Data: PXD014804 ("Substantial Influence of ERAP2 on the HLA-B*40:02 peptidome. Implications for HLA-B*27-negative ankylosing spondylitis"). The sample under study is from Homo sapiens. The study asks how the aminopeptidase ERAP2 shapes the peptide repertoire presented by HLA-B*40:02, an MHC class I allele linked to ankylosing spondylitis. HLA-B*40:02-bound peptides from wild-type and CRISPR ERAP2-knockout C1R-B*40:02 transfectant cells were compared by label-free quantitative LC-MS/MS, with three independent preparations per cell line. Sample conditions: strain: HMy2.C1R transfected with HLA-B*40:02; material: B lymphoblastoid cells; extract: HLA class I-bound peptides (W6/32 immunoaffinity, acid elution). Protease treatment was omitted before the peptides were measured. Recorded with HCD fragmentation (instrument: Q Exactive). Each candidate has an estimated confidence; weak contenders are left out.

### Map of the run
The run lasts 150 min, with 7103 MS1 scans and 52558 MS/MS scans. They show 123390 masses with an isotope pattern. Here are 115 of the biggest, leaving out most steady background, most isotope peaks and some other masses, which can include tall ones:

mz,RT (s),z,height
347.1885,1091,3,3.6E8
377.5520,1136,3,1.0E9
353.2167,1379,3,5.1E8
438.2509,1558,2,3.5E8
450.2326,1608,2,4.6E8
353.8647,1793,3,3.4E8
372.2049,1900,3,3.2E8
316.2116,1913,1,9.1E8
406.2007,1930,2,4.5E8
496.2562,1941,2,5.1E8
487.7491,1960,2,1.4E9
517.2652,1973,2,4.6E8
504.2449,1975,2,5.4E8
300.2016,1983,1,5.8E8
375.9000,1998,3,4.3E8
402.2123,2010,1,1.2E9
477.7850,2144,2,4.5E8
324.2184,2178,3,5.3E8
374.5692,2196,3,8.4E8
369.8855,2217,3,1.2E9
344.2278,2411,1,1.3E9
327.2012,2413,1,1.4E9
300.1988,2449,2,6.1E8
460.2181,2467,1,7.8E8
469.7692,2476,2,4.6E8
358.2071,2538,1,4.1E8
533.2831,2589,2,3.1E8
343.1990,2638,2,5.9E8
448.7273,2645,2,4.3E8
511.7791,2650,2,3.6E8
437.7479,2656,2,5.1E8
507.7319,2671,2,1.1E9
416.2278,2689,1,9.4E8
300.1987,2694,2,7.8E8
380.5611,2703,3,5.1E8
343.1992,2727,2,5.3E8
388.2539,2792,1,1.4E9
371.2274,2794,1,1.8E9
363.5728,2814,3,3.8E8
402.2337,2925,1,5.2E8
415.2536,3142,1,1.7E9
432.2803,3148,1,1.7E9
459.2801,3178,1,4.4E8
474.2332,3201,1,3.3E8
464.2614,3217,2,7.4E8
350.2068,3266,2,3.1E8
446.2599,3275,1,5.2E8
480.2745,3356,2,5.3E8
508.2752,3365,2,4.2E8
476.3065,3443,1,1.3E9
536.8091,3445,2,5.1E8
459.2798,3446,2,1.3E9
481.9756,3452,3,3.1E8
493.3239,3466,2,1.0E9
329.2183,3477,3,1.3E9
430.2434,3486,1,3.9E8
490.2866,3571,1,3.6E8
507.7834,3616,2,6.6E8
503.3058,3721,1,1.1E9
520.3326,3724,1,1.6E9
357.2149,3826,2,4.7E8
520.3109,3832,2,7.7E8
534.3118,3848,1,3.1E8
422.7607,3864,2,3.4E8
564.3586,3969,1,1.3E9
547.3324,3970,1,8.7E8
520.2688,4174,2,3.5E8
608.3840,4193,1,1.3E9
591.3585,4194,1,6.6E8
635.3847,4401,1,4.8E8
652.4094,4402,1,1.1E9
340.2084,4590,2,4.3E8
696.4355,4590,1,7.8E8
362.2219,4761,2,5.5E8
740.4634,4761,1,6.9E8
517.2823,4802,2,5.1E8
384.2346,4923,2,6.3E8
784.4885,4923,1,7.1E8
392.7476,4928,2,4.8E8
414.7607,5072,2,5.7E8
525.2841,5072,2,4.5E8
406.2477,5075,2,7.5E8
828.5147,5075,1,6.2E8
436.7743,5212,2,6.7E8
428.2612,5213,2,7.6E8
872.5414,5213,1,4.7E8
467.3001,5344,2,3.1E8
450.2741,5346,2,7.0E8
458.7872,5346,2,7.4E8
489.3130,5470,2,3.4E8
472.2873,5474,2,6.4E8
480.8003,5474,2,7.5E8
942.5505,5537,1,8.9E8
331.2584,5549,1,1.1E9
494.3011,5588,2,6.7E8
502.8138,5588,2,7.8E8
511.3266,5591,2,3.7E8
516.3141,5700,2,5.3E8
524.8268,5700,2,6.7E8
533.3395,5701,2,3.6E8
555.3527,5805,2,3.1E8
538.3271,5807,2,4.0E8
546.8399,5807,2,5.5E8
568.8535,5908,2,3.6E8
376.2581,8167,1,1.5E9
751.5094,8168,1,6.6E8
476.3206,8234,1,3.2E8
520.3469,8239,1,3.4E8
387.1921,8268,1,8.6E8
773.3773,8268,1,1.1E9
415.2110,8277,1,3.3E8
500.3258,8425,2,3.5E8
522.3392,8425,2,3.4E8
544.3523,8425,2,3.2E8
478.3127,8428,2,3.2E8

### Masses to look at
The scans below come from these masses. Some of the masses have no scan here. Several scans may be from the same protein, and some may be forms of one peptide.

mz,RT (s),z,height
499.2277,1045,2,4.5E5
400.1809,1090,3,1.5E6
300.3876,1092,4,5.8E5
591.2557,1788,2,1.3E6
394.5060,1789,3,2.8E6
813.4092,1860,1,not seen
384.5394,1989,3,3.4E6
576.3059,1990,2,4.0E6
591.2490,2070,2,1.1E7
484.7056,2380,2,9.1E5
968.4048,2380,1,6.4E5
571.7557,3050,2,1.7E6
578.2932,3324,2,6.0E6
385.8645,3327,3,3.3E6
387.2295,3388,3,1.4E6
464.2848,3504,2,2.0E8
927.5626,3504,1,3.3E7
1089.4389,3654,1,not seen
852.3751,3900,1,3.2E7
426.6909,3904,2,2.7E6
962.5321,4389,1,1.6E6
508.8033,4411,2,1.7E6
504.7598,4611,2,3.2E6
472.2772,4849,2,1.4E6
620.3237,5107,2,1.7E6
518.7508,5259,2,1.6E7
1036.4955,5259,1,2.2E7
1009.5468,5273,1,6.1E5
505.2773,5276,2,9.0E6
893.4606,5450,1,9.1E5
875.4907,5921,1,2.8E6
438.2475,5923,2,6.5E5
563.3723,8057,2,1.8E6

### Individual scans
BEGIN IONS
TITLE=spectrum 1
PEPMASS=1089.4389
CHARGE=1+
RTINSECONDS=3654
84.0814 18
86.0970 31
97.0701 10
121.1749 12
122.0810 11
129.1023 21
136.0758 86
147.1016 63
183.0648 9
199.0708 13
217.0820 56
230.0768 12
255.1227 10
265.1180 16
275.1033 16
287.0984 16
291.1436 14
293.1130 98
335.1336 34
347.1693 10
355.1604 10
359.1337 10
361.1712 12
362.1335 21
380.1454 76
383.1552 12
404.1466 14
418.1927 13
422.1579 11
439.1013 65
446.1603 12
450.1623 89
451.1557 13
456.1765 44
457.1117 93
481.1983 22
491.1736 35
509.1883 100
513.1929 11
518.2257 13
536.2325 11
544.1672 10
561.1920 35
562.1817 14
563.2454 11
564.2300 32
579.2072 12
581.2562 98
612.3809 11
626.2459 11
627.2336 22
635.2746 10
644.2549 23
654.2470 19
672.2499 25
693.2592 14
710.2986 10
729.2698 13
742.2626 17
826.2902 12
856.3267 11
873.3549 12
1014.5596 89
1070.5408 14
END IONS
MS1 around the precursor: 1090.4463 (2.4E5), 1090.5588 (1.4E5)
What it could be:
- SEYEYGNDL - confident, 99%
From: Zinc finger protein 215 (ZNF215, Q9UL58)
Matched peaks:
509.1883 b(4)+
581.2562 y(5)+
450.1623 int YGND
136.0758 imm Y
380.1454 b(3)+
217.0820 b(2)+
456.1765 int YEY
491.1736 b(4)-H2O+
335.1336 int YGN
564.2300 y(5)-NH3+
86.0970 imm L/I
672.2499 b(5)+
644.2549 a(5)+
287.0984 int GND
404.1466 int EYE-H2O
418.1927 y(4)+
729.2698 b(6)+
826.2902 b(7)-NH3+
873.3549 y(7)+
361.1712 y(3)+
563.2454 y(5)-H2O+
856.3267 y(7)-NH3+
422.1579 int EYE
710.2986 y(6)+

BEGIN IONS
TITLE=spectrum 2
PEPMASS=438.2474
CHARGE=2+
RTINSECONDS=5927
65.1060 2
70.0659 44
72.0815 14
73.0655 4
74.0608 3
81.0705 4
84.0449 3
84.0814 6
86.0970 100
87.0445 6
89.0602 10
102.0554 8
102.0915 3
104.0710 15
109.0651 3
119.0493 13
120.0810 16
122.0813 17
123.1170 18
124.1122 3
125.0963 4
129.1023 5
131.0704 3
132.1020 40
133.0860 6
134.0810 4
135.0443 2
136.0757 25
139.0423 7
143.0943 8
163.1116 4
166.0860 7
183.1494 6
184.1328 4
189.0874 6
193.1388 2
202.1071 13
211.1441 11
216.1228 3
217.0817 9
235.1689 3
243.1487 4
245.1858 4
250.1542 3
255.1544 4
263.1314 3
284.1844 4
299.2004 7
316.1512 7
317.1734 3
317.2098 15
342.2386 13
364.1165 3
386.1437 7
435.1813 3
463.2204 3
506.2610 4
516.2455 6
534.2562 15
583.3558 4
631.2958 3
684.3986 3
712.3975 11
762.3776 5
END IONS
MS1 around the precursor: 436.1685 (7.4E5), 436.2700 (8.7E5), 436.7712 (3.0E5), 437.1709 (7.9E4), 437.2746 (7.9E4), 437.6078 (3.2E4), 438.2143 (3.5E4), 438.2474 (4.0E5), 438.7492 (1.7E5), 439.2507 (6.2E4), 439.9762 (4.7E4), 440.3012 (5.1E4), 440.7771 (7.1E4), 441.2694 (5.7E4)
What it could be:
- SEVFAPLL - fairly confident, 95%
From: Transcription factor E2F4 (E2F4, Q16254)
Matched peaks:
86.0970 imm L/I
70.0659 imm P
132.1020 y(1)+
120.0810 imm F
534.2562 b(5)+
72.0815 imm V
342.2386 y(3)+
211.1441 int PL
217.0817 b(2)+
102.0554 imm E
316.1512 b(3)+
189.0874 a(2)+
183.1494 int PL-CO
516.2455 b(5)-H2O+
506.2610 a(5)+
245.1858 y(2)+
463.2204 b(4)+
84.0449 imm E-H2O

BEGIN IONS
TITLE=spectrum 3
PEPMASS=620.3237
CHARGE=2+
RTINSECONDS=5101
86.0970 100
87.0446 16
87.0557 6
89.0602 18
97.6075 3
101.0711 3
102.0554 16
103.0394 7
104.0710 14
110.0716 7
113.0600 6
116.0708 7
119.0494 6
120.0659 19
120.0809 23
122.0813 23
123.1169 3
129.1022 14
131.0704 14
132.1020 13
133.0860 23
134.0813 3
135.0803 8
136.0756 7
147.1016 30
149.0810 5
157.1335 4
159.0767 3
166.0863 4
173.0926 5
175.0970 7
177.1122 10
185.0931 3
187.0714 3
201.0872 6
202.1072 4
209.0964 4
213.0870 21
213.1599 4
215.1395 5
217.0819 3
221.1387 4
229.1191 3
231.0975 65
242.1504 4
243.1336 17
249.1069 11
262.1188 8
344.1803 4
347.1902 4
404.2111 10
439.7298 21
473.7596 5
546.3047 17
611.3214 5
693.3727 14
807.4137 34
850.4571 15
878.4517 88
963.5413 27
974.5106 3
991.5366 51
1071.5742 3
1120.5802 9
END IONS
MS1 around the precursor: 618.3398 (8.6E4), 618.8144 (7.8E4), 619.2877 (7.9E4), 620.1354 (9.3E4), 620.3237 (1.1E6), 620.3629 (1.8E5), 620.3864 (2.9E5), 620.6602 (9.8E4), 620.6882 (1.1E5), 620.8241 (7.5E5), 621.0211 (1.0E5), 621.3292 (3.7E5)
What it could be:
- REFLFNAIET - fairly confident, 85%
- RELFFNAIET - doubtful, 10%
From: Ribonucleoside-diphosphate reductase subunit M2 (RRM2, P31350) (or a close relative)
Matched peaks under the best match:
86.0970 imm L/I
878.4517 b(7)+
231.0975 y(2)-H2O+
991.5366 b(8)+
807.4137 b(6)+
963.5413 a(8)+
120.0809 imm F
439.7298 b(7)++
120.0659 y(1)+
546.3047 b(4)+
243.1336 int IE
102.0554 y(1)-H2O+
850.4571 a(7)+
693.3727 b(5)+
249.1069 y(2)+
404.2111 b(6)++
1120.5802 b(9)+
262.1188 int FN
87.0557 imm N
215.1395 int IE-CO
611.3214 parent-H2O++
344.1803 y(3)-H2O+
347.1902 b(5)++
974.5106 b(8)-NH3+

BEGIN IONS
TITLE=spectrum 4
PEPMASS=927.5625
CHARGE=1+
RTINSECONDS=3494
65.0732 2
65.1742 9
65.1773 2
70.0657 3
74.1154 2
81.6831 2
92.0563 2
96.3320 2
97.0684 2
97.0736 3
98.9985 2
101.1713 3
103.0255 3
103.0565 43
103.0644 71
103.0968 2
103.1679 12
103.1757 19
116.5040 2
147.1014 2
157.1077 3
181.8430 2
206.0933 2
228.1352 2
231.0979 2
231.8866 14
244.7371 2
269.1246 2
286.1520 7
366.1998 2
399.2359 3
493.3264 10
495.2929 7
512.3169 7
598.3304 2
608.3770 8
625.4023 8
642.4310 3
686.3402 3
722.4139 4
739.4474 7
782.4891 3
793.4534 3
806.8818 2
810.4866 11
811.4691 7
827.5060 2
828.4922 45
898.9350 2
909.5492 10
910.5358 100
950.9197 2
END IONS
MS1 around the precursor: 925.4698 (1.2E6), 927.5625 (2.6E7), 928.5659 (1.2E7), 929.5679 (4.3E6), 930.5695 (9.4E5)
What it could be:
- REIIINAV - confident, 98%
From: Ribonucleoside-diphosphate reductase subunit M2 (RRM2, P31350)
Matched peaks:
910.5358 parent-NH3+
810.4866 b(7)+
909.5492 parent-H2O+
608.3770 b(5)-NH3+
625.4023 b(5)+
739.4474 b(6)+
286.1520 b(2)+
512.3169 b(4)+
495.2929 b(4)-NH3+
722.4139 b(6)-NH3+
399.2359 b(3)+
793.4534 b(7)-NH3+
782.4891 a(7)+

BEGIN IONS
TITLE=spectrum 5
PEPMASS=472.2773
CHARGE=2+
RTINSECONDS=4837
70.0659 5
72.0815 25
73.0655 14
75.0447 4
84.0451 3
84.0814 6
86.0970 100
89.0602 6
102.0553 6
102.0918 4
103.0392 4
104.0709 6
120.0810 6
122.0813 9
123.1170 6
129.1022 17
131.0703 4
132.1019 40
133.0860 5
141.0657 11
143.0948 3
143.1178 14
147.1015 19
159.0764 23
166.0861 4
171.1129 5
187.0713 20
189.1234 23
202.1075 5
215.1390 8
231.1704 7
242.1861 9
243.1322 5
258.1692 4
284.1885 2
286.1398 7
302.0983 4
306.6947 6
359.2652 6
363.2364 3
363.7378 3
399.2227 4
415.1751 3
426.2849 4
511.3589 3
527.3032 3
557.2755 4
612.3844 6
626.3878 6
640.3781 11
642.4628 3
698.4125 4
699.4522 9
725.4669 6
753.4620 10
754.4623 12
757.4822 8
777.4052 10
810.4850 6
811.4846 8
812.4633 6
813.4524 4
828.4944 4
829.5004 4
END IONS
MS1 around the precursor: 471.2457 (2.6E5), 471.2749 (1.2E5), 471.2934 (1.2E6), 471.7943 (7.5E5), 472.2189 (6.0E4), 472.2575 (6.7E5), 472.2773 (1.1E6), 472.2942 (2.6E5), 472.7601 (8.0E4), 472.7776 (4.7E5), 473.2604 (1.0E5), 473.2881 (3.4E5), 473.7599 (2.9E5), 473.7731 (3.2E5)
What it could be:
- GEDGLLKVL - leaning, 80%
- DAVLGEKVL - doubtful, 20%
From: WD repeat-containing protein 35 (WDR35, Q9P2L0), if the peptide is right
Matched peaks under the best match:
86.0970 imm L/I
132.1019 y(1)+
72.0815 imm V
159.0764 a(2)+
187.0713 b(2)+
143.1178 int GL-CO
242.1861 int LK
757.4822 y(7)+
286.1398 int DGL
231.1704 y(2)+
102.0553 imm E
359.2652 y(3)+
84.0814 imm K-NH3
171.1129 int GL
302.0983 b(3)+
399.2227 int DGLL
84.0451 imm E-H2O

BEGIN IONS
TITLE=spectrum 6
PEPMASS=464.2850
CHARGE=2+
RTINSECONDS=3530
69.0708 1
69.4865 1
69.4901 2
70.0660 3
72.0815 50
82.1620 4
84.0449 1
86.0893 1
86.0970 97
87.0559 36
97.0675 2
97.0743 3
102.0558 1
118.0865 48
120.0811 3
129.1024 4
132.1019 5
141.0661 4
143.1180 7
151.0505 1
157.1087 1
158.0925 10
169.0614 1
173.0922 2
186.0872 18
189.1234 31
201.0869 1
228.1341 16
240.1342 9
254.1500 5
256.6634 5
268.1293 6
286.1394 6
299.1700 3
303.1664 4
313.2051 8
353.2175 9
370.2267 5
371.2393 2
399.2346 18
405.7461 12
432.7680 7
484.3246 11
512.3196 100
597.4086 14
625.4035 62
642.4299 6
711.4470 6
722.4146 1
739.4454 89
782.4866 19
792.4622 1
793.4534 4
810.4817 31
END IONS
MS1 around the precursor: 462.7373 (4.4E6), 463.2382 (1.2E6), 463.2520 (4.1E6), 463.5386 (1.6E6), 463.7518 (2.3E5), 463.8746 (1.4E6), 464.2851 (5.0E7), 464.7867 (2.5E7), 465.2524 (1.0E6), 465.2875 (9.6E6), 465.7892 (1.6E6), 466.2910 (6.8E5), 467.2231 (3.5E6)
Same neutral mass as scan 4, in a different charge state. Shared peaks include scan 4's b(3)+, b(4)+, b(5)+, b(6)+ and b(7)+.
What it could be:
- REIIINAV - confident, 99%
From: Ribonucleoside-diphosphate reductase subunit M2 (RRM2, P31350)
Matched peaks:
512.3196 b(4)+
86.0970 imm L/I
739.4454 b(6)+
625.4035 b(5)+
72.0815 imm V
118.0865 y(1)+
87.0559 imm N
810.4817 b(7)+
189.1234 y(2)+
782.4866 a(7)+
399.2346 b(3)+
186.0872 int NA
228.1341 int IN
597.4086 a(5)+
405.7461 b(7)++
484.3246 a(4)+
158.0925 int NA-CO
313.2051 b(5)++
711.4470 a(6)+
286.1394 y(3)-NH3+
256.6634 b(4)++
370.2267 b(6)++
303.1664 y(3)+
793.4534 b(7)-NH3+
299.1700 int INA
371.2393 a(3)+
722.4146 b(6)-NH3+
84.0449 imm E-H2O
102.0558 imm E

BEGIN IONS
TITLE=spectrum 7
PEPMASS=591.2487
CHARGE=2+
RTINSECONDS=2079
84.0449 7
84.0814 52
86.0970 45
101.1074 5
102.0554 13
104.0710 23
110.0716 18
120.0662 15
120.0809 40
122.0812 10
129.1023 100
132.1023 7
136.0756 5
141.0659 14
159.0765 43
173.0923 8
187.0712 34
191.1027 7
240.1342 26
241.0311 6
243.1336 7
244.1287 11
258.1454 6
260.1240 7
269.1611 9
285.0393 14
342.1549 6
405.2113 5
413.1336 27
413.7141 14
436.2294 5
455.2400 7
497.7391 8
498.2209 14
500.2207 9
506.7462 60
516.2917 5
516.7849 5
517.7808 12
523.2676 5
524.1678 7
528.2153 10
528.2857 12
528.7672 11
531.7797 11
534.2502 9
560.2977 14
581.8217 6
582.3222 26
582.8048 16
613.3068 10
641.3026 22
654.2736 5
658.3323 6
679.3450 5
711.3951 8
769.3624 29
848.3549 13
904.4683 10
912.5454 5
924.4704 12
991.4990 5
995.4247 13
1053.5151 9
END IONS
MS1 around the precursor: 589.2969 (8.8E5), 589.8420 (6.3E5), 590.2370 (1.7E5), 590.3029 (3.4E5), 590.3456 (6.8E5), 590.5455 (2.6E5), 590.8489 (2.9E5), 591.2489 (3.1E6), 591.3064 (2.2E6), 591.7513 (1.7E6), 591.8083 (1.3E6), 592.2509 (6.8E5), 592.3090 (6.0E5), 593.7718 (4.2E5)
What it could be: unassigned

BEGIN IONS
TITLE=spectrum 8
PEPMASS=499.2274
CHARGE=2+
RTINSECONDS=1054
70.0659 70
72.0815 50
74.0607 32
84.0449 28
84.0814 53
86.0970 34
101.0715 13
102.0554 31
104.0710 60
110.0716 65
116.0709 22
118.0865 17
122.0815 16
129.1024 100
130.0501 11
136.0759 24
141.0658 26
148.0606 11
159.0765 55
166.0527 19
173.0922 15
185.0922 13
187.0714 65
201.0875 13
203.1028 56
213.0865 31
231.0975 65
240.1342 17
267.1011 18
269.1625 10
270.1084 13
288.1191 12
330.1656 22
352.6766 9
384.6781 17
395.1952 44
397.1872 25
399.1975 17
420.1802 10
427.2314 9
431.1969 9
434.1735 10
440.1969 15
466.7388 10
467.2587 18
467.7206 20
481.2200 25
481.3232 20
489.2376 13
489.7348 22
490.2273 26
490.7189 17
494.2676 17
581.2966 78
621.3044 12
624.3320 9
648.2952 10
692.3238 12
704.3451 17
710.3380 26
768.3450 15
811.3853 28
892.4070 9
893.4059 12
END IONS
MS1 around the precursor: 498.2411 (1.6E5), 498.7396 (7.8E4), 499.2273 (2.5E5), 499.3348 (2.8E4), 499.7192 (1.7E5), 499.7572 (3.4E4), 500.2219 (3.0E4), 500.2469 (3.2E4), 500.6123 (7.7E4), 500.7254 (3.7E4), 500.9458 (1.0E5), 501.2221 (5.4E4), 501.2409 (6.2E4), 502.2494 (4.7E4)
What it could be:
- GETESVKTM[+15.9949] - confident, 99%
From: Mitogen-activated protein kinase kinase kinase kinase 4 (MAP4K4, O95819)
Matched peaks:
581.2966 y(5)+
187.0714 b(2)+
203.1028 y(2)-CH4SO+
159.0765 a(2)+
84.0814 imm K-NH3
72.0815 imm V
395.1952 y(3)+
74.0607 imm T
102.0554 imm E
84.0449 imm E-H2O
811.3853 y(7)+
710.3380 y(6)+
490.2273 parent-H2O++
397.1872 y(7)-H2O++
166.0527 y(1)+
267.1011 y(2)+
494.2676 y(4)+
490.7189 parent-NH3++
270.1084 b(3)-H2O+
692.3238 y(6)-H2O+
288.1191 b(3)+

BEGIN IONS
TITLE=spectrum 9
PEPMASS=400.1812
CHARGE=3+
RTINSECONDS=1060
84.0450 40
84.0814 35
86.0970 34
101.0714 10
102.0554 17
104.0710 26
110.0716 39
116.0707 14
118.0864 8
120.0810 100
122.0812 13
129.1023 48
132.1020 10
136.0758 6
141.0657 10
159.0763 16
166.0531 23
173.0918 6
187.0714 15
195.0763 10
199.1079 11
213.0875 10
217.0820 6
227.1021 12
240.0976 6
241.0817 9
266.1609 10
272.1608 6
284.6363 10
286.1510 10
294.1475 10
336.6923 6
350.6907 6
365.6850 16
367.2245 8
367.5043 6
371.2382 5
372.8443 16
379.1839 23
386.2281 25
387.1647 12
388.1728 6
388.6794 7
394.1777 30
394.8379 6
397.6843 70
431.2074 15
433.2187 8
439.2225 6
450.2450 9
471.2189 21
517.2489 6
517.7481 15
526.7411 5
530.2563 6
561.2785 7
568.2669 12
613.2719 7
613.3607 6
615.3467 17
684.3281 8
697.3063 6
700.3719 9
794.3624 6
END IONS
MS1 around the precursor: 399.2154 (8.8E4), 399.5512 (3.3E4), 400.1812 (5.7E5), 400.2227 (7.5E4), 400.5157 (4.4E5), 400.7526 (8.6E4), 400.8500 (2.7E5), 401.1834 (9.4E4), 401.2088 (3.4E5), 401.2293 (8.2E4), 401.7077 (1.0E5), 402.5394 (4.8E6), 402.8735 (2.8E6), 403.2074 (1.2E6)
What it could be:
- QEFPEHHKM[+15.9949] - confident, 99%
From: Zinc finger protein 131 (ZNF131, P52739)
Matched peaks:
120.0810 imm F
397.6843 y(6)++
84.0450 imm E-H2O
110.0716 imm H
84.0814 imm K-NH3
394.1777 parent-H2O+++
166.0531 y(1)+
471.2189 y(7)++
102.0554 imm E
365.6850 y(6)-CH4SO++
431.2074 y(3)+
568.2669 y(4)+
387.1647 b(3)-H2O+
227.1021 int PE
199.1079 int PE-CO
101.0714 a(1)+
294.1475 y(2)+
284.6363 y(4)++
266.1609 int HK
241.0817 b(2)-NH3+
388.6794 y(6)-H2O++
240.0976 b(2)-H2O+
794.3624 y(6)+
517.2489 b(8)++
697.3063 y(5)+
439.2225 y(7)-CH4SO++

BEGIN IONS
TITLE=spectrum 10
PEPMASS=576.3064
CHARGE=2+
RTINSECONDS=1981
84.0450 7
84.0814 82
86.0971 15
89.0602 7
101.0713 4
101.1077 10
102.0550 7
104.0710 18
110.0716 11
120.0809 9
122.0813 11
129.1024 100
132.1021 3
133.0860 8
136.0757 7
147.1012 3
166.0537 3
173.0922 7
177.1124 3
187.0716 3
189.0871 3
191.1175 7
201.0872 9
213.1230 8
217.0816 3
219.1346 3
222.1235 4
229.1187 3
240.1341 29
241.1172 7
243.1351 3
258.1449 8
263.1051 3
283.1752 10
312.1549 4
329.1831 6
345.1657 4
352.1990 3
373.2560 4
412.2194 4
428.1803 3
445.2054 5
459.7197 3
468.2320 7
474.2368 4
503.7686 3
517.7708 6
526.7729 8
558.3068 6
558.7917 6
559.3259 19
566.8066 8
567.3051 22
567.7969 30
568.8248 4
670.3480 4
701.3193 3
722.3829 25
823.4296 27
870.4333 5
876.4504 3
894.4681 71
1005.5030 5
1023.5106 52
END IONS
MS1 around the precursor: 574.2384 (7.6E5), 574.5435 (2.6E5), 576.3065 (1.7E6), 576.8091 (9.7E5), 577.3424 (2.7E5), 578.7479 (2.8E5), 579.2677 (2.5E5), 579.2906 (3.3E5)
What it could be:
- KEATYGERVV - confident, 99%
From: Ribonucleoside-diphosphate reductase subunit M2 (RRM2, P31350)
Matched peaks:
84.0814 imm K-NH3
894.4681 y(8)+
1023.5106 y(9)+
567.7969 parent-NH3++
240.1341 b(2)-H2O+
823.4296 y(7)+
722.3829 y(6)+
567.3051 parent-H2O++
559.3259 y(5)+
101.1077 a(1)+
201.0872 int EA
258.1449 b(2)+
136.0757 imm Y
173.0922 int AT
84.0450 imm E-H2O
241.1172 b(2)-NH3+
102.0550 imm E
468.2320 b(8)++
517.7708 b(9)++
329.1831 b(3)+
1005.5030 y(9)-H2O+
412.2194 y(7)++
373.2560 y(3)+
312.1549 b(3)-NH3+
876.4504 y(8)-H2O+
187.0716 int GE
459.7197 b(8)-NH3++

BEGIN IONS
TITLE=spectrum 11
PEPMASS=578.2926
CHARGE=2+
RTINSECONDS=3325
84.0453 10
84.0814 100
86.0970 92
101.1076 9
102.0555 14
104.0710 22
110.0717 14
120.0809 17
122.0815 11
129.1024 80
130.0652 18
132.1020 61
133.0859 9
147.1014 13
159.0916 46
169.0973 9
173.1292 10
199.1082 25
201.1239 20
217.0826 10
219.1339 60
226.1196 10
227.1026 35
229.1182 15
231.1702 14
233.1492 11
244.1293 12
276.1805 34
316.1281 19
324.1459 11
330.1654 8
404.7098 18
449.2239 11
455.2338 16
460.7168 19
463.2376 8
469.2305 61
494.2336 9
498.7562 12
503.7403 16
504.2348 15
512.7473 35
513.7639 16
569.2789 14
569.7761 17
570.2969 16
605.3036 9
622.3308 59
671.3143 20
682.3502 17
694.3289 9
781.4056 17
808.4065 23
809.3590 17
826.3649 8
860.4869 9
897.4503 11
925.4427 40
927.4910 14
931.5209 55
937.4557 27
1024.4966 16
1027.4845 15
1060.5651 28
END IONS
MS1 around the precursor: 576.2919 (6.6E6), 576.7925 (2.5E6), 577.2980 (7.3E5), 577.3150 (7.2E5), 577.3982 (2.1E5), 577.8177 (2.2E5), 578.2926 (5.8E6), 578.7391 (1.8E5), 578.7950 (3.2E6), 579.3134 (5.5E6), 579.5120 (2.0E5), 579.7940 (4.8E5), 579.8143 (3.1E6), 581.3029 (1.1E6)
What it could be:
- KDIQHWESL - confident, 99%
From: Ribonucleoside-diphosphate reductase subunit M2 (RRM2, P31350)
Matched peaks:
84.0814 imm K-NH3
86.0970 imm L/I
469.2305 b(7)++
132.1020 y(1)+
219.1339 y(2)+
622.3308 b(5)+
159.0916 imm W
227.1026 b(2)-NH3+
512.7473 b(8)++
937.4557 b(7)+
808.4065 b(6)+
671.3143 y(5)+
201.1239 y(2)-H2O+
316.1281 int WE
460.7168 b(7)-NH3++
404.7098 b(6)++
569.7761 parent-NH3++
503.7403 b(8)-H2O++
504.2348 b(8)-NH3++
229.1182 int DI
1027.4845 y(8)+
110.0717 imm H
102.0555 imm E
244.1293 b(2)+
324.1459 int HW
84.0453 imm E-H2O
217.0826 int ES
226.1196 b(2)-H2O+
494.2336 int DIQH
101.1076 a(1)+
605.3036 b(5)-NH3+
330.1654 y(3)-H2O+

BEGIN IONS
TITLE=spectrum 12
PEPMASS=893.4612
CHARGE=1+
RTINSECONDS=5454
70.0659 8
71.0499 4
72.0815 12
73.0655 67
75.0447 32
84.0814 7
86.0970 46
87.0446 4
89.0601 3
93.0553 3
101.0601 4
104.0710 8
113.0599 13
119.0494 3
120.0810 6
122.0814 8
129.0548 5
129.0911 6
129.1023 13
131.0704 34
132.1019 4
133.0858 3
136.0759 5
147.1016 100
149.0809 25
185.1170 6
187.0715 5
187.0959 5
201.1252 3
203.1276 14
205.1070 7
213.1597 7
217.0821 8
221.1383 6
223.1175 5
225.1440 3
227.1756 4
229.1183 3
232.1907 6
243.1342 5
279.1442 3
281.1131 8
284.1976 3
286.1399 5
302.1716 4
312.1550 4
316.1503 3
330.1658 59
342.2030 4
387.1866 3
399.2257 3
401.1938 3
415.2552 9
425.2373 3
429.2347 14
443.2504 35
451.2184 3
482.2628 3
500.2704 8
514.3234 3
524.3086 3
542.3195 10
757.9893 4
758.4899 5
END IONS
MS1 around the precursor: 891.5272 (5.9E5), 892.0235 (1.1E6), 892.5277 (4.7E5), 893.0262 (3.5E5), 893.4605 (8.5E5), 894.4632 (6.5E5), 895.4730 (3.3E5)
What it could be:
- TDIIVADF - leaning, 70%
- SELLGLDF - doubtful, 10%
- TVELVAFD - doubtful, 5%
From: Inactive hydroxysteroid dehydrogenase-like protein 1 (HSDL1, Q3SXM5), if the peptide is right
Matched peaks under the best match:
330.1658 b(3)+
86.0970 imm L/I
443.2504 b(4)+
72.0815 imm V
542.3195 b(5)+
415.2552 a(4)+
217.0821 b(2)+
281.1131 y(2)+
120.0810 imm F
286.1399 int VAD
302.1716 a(3)+
342.2030 int DII
425.2373 b(4)-H2O+
399.2257 int IVAD
514.3234 a(5)+
451.2184 y(4)+
284.1976 int IVA
524.3086 b(5)-H2O+

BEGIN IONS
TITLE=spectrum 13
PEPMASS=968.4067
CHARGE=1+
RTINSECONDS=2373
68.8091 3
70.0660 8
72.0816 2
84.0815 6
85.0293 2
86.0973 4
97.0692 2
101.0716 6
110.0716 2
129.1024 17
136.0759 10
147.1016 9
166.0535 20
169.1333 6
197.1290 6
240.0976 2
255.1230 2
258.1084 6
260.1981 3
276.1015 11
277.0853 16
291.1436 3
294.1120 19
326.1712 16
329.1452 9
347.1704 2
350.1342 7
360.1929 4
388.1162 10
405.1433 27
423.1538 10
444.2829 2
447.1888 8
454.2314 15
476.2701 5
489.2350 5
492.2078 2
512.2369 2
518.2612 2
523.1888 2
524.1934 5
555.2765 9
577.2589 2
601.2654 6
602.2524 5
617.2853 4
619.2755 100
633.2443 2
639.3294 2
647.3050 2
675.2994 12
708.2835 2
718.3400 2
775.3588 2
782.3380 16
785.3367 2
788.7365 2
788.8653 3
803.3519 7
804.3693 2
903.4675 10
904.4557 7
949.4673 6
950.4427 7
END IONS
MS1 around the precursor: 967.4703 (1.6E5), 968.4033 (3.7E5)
What it could be:
- GEYPVEQM[+15.9949] - confident, 99%
From: E3 ubiquitin-protein ligase RNF144A (RNF144A, P50876)
Matched peaks:
619.2755 y(5)+
405.1433 y(3)-H2O+
166.0535 y(1)+
294.1120 y(2)+
782.3380 y(6)+
326.1712 int PVE
454.2314 int PVEQ
675.2994 b(6)+
276.1015 y(2)-H2O+
136.0759 imm Y
423.1538 y(3)+
555.2765 y(5)-CH4SO+
447.1888 b(4)+
70.0660 imm P
803.3519 b(7)+
350.1342 b(3)+
601.2654 y(5)-H2O+
101.0716 imm Q
169.1333 int PV-CO
258.1084 int EQ
197.1290 int PV
602.2524 y(5)-NH3+
489.2350 int EYPV
360.1929 int YPV
72.0816 imm V
775.3588 a(7)+
718.3400 y(6)-CH4SO+
240.0976 int EQ-H2O
647.3050 a(6)+

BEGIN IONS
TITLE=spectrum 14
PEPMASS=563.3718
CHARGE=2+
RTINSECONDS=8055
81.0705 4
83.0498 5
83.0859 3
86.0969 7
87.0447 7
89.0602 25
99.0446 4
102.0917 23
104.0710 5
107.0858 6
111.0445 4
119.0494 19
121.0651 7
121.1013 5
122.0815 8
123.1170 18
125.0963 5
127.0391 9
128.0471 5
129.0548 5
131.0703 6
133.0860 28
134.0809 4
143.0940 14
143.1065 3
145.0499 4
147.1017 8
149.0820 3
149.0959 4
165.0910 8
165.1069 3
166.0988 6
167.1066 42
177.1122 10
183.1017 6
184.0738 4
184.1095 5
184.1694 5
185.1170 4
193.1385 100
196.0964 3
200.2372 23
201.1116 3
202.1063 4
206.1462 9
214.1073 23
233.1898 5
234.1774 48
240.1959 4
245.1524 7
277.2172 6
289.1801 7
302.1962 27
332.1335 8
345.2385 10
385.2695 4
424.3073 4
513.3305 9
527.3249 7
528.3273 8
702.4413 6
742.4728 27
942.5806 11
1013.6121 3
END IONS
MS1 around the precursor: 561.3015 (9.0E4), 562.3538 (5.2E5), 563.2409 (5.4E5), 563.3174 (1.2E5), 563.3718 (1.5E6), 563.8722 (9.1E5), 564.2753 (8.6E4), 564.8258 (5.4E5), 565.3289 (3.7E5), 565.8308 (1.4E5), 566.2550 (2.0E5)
What it could be: unassigned

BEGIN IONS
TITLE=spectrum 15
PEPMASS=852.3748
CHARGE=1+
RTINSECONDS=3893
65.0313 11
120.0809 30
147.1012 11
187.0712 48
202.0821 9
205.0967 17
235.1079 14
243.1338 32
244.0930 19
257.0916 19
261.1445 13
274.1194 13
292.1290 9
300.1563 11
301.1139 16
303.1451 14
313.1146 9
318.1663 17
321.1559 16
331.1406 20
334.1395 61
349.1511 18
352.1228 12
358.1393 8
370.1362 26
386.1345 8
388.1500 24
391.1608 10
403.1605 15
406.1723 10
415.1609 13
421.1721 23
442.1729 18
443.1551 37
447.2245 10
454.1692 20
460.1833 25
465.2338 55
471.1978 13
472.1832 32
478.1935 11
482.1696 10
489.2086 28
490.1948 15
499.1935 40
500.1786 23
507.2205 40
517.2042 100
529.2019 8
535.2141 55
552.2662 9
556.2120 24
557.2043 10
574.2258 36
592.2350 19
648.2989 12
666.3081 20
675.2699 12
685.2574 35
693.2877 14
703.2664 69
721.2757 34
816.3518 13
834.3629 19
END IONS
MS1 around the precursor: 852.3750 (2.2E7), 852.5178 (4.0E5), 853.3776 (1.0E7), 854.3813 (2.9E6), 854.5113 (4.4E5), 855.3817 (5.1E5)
What it could be:
- GEGGSFGEL - confident, 99%
From: cAMP-dependent protein kinase type I-alpha regulatory subunit (PRKAR1A, P10644)
Matched peaks:
517.2042 b(6)-H2O+
703.2664 b(8)-H2O+
334.1395 int FGE
535.2141 b(6)+
465.2338 y(4)+
187.0712 b(2)+
507.2205 a(6)+
574.2258 b(7)-H2O+
721.2757 b(8)+
243.1338 y(2)-H2O+
120.0809 imm F
370.1362 b(5)-H2O+
388.1500 b(5)+
421.1721 int SFGE
666.3081 y(7)+
244.0930 b(3)+
834.3629 parent-H2O+
592.2350 b(7)+
349.1511 int GGSF
205.0967 int FG
318.1663 y(3)+
301.1139 b(4)+
235.1079 int SF
693.2877 a(8)+
261.1445 y(2)+
274.1194 int GSF-H2O
648.2989 y(7)-H2O+
300.1563 y(3)-H2O+
447.2245 y(4)-H2O+
202.0821 int GGS
552.2662 y(5)+
292.1290 int GSF

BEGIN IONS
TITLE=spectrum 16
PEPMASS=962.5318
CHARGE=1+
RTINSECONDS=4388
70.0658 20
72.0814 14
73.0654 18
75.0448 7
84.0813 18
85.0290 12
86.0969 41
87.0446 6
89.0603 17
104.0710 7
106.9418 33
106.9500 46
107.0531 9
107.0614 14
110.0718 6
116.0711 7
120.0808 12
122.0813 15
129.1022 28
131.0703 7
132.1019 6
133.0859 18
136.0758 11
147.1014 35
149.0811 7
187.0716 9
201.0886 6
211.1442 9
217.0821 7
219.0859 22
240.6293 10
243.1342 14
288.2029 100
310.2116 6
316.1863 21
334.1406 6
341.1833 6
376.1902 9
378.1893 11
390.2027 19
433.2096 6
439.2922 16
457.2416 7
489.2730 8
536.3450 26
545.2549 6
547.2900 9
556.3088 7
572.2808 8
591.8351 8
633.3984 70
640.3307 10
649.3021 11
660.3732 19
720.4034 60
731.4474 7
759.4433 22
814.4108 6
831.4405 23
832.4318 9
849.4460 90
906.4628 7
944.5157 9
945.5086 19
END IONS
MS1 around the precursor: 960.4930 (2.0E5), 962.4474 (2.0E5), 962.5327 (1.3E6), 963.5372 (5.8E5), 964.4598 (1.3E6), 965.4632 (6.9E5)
What it could be:
- IEFVADRL - confident, 99%
From: Ribonucleoside-diphosphate reductase subunit M2 (RRM2, P31350) (or a close relative)
Matched peaks:
288.2029 y(2)+
849.4460 y(7)+
720.4034 y(6)+
86.0969 imm L/I
831.4405 b(7)+
390.2027 b(3)+
945.5086 parent-NH3+
72.0814 imm V
243.1342 b(2)+
120.0808 imm F
944.5157 parent-H2O+
489.2730 b(4)+
457.2416 y(4)-NH3+
556.3088 y(5)-NH3+
132.1019 y(1)+
433.2096 int FVAD
814.4108 b(7)-NH3+

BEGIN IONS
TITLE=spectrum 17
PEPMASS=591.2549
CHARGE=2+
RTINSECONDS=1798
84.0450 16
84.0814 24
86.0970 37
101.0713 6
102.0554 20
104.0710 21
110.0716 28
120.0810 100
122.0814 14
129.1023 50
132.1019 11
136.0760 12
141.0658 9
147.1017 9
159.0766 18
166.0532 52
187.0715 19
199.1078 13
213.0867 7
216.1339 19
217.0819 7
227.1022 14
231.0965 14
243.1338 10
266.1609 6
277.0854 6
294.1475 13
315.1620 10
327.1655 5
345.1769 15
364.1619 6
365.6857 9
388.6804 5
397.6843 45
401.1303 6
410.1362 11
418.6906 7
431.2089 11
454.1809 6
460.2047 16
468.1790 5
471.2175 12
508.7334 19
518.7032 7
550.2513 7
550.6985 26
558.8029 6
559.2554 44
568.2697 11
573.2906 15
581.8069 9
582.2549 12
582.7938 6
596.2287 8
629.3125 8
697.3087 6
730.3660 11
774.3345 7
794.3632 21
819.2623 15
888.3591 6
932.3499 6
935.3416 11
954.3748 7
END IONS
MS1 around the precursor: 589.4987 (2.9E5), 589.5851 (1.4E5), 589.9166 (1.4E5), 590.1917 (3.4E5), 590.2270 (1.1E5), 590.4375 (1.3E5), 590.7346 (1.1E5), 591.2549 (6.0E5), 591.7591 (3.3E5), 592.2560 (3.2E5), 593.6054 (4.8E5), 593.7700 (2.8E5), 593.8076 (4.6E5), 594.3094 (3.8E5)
Relative to scan 9, this peptide measures about 17.03 Da lighter. Recurring here: scan 9's y(1)+, y(2)+, y(3)+, y(4)+, y(5)+, y(6)+, y(6)++ and y(7)++. Moved by the same mass, divided by the ion's charge: scan 9's b(8)++ to 508.7334.
What it could be:
- [-17.0265]-QEFPEHHKM[+15.9949] - confident, 99%
From: Zinc finger protein 131 (ZNF131, P52739)
Matched peaks:
120.0810 imm F
166.0532 y(1)+
397.6843 y(6)++
559.2554 parent-CH4SO++
110.0716 imm H
84.0814 imm K-NH3
794.3632 y(6)+
102.0554 imm E
508.7334 b(8)++
84.0450 a(1)+
294.1475 y(2)+
582.2549 parent-H2O++
471.2175 y(7)++
431.2089 y(3)+
568.2697 y(4)+
730.3660 y(6)-CH4SO+
365.6857 y(6)-CH4SO++
596.2287 b(5)-H2O+
629.3125 int PEHHK
213.0867 a(2)+
550.2513 y(4)-H2O+
888.3591 b(7)+
697.3087 y(5)+
101.0713 imm Q
364.1619 int PEH
388.6804 y(6)-H2O++
468.1790 b(4)-NH3+

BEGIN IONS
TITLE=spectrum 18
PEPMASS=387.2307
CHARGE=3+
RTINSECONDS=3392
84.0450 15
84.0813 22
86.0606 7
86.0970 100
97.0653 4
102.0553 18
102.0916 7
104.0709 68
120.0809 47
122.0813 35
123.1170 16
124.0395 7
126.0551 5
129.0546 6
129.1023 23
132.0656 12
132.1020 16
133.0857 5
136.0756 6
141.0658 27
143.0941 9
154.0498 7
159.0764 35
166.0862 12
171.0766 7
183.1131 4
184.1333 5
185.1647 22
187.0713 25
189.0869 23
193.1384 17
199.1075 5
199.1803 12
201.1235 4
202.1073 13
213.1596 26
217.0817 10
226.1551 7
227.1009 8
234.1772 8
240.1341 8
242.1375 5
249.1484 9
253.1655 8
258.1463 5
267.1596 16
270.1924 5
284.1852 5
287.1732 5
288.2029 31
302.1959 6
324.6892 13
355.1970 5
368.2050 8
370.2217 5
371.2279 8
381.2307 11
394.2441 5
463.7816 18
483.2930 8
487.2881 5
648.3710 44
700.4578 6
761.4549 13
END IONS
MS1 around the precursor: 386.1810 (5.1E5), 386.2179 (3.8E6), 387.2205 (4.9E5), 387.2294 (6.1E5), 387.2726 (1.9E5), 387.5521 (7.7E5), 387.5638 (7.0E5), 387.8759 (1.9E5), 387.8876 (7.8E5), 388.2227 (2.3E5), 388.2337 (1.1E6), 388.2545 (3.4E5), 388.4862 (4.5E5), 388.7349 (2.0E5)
What it could be:
- GEVIIPKEKF - fairly confident, 90%
From: N-acetyllactosaminide beta-1,3-N-acetylglucosaminyltransferase 2 (B3GNT2, Q9NY97)
Matched peaks:
86.0970 imm L/I
120.0809 imm F
648.3710 y(5)+
159.0764 a(2)+
187.0713 b(2)+
84.0813 imm K-NH3
102.0553 imm E
267.1596 y(4)-H2O++
84.0450 imm E-H2O
761.4549 y(6)+
324.6892 y(5)++
166.0862 y(1)+
381.2307 y(6)++
483.2930 int PKEK
355.1970 int PKE
258.1463 a(3)+

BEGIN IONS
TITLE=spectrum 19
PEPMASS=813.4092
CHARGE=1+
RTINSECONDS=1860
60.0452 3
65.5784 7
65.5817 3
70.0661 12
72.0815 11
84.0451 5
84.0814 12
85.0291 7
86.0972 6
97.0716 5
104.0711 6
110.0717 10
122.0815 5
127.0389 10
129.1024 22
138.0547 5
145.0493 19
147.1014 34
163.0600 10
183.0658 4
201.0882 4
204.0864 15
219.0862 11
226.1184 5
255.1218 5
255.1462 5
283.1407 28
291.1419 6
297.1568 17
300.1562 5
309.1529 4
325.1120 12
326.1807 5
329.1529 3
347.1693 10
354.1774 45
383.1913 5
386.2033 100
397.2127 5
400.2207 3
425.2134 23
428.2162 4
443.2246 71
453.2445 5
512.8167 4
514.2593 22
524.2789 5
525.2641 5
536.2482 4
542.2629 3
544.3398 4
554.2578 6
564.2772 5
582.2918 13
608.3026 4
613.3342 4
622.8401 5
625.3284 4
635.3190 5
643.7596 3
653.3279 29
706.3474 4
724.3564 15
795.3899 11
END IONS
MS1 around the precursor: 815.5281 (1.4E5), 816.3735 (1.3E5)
What it could be:
- AEVAGPGAAA - confident, 99%
From: Ankyrin repeat and SAM domain-containing protein 6 (ANKS6, Q68DC2)
Matched peaks:
386.2033 y(5)+
443.2246 y(6)+
653.3279 b(8)+
283.1407 int AGPG
514.2593 y(7)+
297.1568 int PGAA
724.3564 b(9)+
582.2918 b(7)+
70.0661 imm P
795.3899 parent-H2O+
72.0815 imm V
300.1562 b(3)+
84.0451 imm E-H2O
525.2641 b(6)+
564.2772 b(7)-H2O+
226.1184 int AGP
635.3190 b(8)-H2O+
625.3284 a(8)+
706.3474 b(9)-H2O+
201.0882 b(2)+
428.2162 b(5)+
613.3342 y(8)+
400.2207 a(5)+

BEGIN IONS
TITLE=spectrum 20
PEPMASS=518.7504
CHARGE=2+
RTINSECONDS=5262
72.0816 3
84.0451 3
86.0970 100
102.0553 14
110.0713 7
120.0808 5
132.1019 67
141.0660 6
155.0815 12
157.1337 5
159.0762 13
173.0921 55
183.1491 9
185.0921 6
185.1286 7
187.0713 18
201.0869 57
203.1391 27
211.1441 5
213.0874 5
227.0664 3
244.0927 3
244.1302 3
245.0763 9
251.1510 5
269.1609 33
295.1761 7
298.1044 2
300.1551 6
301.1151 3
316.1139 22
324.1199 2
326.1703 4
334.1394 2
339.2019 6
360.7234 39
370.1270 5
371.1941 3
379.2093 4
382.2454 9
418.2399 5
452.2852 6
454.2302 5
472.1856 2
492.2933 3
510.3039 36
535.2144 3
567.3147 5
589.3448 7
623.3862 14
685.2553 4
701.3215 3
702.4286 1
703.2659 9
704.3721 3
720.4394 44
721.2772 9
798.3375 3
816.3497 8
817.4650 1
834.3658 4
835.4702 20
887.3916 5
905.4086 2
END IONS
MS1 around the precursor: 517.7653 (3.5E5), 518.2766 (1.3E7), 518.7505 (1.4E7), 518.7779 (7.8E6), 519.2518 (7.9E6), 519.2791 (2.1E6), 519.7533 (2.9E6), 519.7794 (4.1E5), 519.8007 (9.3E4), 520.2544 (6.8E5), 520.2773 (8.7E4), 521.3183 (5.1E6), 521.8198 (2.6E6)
Compared with scan 15, this peptide measures about 184.12 Da heavier. The peaks in common include that scan's b(2)+, b(3)+, b(4)+, b(6)+ and b(8)+.
What it could be:
- GEGGSFGELAL - confident, 99%
From: cAMP-dependent protein kinase type I-alpha regulatory subunit (PRKAR1A, P10644)
Matched peaks:
86.0970 imm L/I
132.1019 y(1)+
203.1391 y(2)+
187.0713 b(2)+
102.0553 imm E
159.0762 a(2)+
721.2772 b(8)+
703.2659 b(8)-H2O+
816.3497 b(9)-H2O+
185.1286 y(2)-H2O+
300.1551 int GEL
120.0808 imm F
887.3916 b(10)-H2O+
834.3658 b(9)+
535.2144 b(6)+
84.0451 imm E-H2O
244.0927 b(3)+
371.1941 int GELA
301.1151 b(4)+
905.4086 b(10)+
334.1394 int FGE
Apparently also in the isolation window: AEDPLGAIHL/2 at m/z 518.28, with b(2)+ 201.0869, y(2)+ 269.1609, b(3)+ 316.1139, y(3)+ 382.2454, y(5)+ 510.3039, y(6)+ 623.3862, y(7)+ 720.4394, y(8)+ 835.4702

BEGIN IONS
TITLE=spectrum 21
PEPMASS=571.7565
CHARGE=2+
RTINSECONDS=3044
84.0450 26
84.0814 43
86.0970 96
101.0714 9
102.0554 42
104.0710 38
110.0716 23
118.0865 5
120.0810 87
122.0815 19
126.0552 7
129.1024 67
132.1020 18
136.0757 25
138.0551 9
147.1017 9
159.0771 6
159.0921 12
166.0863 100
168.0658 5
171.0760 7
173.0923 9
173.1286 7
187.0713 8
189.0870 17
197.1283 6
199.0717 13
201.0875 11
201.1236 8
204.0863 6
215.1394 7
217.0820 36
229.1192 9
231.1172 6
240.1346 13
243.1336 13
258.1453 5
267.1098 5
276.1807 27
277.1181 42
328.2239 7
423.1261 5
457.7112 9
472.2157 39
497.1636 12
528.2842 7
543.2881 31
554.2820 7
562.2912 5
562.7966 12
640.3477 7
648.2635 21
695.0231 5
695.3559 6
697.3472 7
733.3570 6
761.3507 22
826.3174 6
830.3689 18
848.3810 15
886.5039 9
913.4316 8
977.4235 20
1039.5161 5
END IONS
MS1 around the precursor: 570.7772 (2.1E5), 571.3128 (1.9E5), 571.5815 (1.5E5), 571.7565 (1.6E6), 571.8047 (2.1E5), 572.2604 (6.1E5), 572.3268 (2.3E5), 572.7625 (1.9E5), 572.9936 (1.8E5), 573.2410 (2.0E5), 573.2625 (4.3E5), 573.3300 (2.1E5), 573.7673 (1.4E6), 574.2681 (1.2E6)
What it could be:
- KEM[+15.9949]QDLSEF - confident, 99%
From: PAT complex subunit CCDC47 (CCDC47, Q96A33)
Matched peaks:
166.0863 y(1)+
86.0970 imm L/I
120.0810 imm F
84.0814 imm K-NH3
277.1181 y(2)-H2O+
102.0554 imm E
84.0450 imm E-H2O
761.3507 b(6)+
648.2635 b(5)+
977.4235 b(8)+
830.3689 b(7)-H2O+
848.3810 b(7)+
240.1346 b(2)-H2O+
101.0714 imm Q
913.4316 b(8)-CH4SO+
697.3472 b(6)-CH4SO+
733.3570 a(6)+
258.1453 b(2)+

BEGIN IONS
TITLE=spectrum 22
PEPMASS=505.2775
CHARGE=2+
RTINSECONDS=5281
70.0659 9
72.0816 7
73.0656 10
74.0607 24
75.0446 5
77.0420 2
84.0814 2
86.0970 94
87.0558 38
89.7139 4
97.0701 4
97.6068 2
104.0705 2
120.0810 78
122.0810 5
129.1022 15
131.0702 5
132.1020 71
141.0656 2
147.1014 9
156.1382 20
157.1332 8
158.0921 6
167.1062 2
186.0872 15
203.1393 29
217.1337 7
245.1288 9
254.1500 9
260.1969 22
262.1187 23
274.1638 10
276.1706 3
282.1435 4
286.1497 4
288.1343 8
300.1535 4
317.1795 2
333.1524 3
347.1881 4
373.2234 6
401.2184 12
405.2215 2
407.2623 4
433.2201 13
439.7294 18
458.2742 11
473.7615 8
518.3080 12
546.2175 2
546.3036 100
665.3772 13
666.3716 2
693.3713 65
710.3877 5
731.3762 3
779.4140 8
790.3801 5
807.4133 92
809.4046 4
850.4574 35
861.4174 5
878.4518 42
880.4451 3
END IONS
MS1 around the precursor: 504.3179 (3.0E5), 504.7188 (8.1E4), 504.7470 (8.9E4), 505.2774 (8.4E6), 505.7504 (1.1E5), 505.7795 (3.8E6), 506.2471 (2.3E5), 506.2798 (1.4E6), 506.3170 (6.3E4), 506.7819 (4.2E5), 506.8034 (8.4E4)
Relative to scan 3, this peptide measures about 230.09 Da lighter. The peaks in common include that scan's b(4)+, b(5)+, b(5)++, b(6)+, b(7)+ and b(7)++.
What it could be:
- REFLFNAI - confident, 99%
From: Ribonucleoside-diphosphate reductase subunit M2 (RRM2, P31350) (or a close relative)
Matched peaks:
546.3036 b(4)+
86.0970 imm L/I
807.4133 b(6)+
120.0810 imm F
132.1020 y(1)+
693.3713 b(5)+
878.4518 b(7)+
87.0558 imm N
850.4574 a(7)+
203.1393 y(2)+
262.1187 int FN
439.7294 b(7)++
186.0872 int NA
665.3772 a(5)+
433.2201 b(3)+
518.3080 a(4)+
779.4140 a(6)+
158.0921 int NA-CO
861.4174 b(7)-NH3+
790.3801 b(6)-NH3+
300.1535 y(3)-NH3+
347.1881 b(5)++
286.1497 b(2)+
405.2215 a(3)+
317.1795 y(3)+

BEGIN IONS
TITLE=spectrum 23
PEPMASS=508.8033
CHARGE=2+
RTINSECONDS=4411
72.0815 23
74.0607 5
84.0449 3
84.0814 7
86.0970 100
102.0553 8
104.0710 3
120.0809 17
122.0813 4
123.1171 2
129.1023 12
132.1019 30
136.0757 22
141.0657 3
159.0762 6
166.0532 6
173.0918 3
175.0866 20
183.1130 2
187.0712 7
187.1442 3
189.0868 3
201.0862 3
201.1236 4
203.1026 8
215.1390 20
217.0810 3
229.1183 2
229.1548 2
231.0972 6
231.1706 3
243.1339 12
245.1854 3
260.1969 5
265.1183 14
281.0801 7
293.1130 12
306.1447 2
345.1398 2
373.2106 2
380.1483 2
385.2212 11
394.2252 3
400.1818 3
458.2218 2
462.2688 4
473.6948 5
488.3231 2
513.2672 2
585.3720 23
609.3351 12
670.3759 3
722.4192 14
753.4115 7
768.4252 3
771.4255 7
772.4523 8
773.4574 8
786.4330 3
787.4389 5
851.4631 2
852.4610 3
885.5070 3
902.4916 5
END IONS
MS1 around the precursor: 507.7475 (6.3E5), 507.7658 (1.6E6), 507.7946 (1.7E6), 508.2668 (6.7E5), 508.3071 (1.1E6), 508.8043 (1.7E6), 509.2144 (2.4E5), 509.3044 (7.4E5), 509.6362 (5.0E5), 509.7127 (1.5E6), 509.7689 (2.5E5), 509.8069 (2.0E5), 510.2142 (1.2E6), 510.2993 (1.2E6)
What it could be:
- TENLKSLVL - fairly confident, 95%
From: Nuclear RNA export factor 1 (NXF1, Q9UBU9)
Matched peaks:
86.0970 imm L/I
132.1019 y(1)+
72.0815 imm V
203.1026 a(2)+
102.0553 imm E
84.0814 imm K-NH3
231.0972 b(2)+
74.0607 a(1)+
885.5070 b(8)+
768.4252 b(7)-H2O+
231.1706 y(2)+
84.0449 imm E-H2O
786.4330 b(7)+
458.2218 b(4)+
345.1398 b(3)+

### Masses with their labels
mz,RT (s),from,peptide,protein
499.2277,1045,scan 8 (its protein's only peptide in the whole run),GETESVKTM[+15.9949],MAP4K4 (rests on one peptide)
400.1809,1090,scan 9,QEFPEHHKM[+15.9949],ZNF131
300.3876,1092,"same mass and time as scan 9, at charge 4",QEFPEHHKM[+15.9949],ZNF131
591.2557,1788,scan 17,[-17.0265]-QEFPEHHKM[+15.9949],ZNF131
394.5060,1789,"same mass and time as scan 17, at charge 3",[-17.0265]-QEFPEHHKM[+15.9949],ZNF131
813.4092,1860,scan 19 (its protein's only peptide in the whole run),AEVAGPGAAA,ANKS6 (rests on one peptide)
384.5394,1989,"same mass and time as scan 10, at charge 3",KEATYGERVV,RRM2
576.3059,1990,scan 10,KEATYGERVV,RRM2
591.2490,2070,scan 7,not assigned,-
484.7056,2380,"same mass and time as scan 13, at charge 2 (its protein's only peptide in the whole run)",GEYPVEQM[+15.9949],RNF144A (rests on one peptide)
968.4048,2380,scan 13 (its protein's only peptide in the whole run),GEYPVEQM[+15.9949],RNF144A (rests on one peptide)
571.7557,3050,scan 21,KEM[+15.9949]QDLSEF,CCDC47
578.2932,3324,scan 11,KDIQHWESL,RRM2
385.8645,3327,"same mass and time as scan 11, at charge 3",KDIQHWESL,RRM2
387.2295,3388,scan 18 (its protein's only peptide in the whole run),GEVIIPKEKF,B3GNT2 (rests on one peptide)
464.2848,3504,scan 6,REIIINAV,RRM2
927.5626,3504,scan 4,REIIINAV,RRM2
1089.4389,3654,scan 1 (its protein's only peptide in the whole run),SEYEYGNDL,ZNF215 (rests on one peptide)
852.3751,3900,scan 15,GEGGSFGEL,PRKAR1A
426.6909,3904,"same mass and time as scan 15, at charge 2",GEGGSFGEL,PRKAR1A
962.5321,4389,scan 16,IEFVADRL,RRM2 (or a close relative)
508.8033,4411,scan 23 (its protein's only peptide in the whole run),TENLKSLVL,NXF1 (rests on one peptide)
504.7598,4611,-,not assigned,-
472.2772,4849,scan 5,GEDGLLKVL (uncertain),"WDR35, if the peptide is right"
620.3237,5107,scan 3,REFLFNAIET,RRM2 (or a close relative)
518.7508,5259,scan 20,GEGGSFGELAL,PRKAR1A
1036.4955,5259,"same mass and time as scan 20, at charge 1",GEGGSFGELAL,PRKAR1A
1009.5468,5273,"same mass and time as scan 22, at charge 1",REFLFNAI,RRM2 (or a close relative)
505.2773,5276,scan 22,REFLFNAI,RRM2 (or a close relative)
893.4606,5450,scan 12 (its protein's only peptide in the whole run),TDIIVADF (uncertain),"HSDL1, if the peptide is right (rests on one peptide)"
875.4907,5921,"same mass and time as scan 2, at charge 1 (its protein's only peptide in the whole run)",SEVFAPLL,E2F4 (rests on one peptide)
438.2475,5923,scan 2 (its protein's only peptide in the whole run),SEVFAPLL,E2F4 (rests on one peptide)
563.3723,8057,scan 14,not assigned,-

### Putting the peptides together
- Scans 3, 4, 6, 10, 11, 16 and 22: 6 peptides of Ribonucleoside-diphosphate reductase subunit M2 (RRM2, P31350). These scans cover residues 111-119, 190-199, 217-226, 290-297 and 324-331 of its 389 residues. 3 of the peptides could also come from a close relative.
- Scans 15 and 20: 2 peptides of cAMP-dependent protein kinase type I-alpha regulatory subunit (PRKAR1A, P10644). These scans cover residues 195-205 of its 381 residues.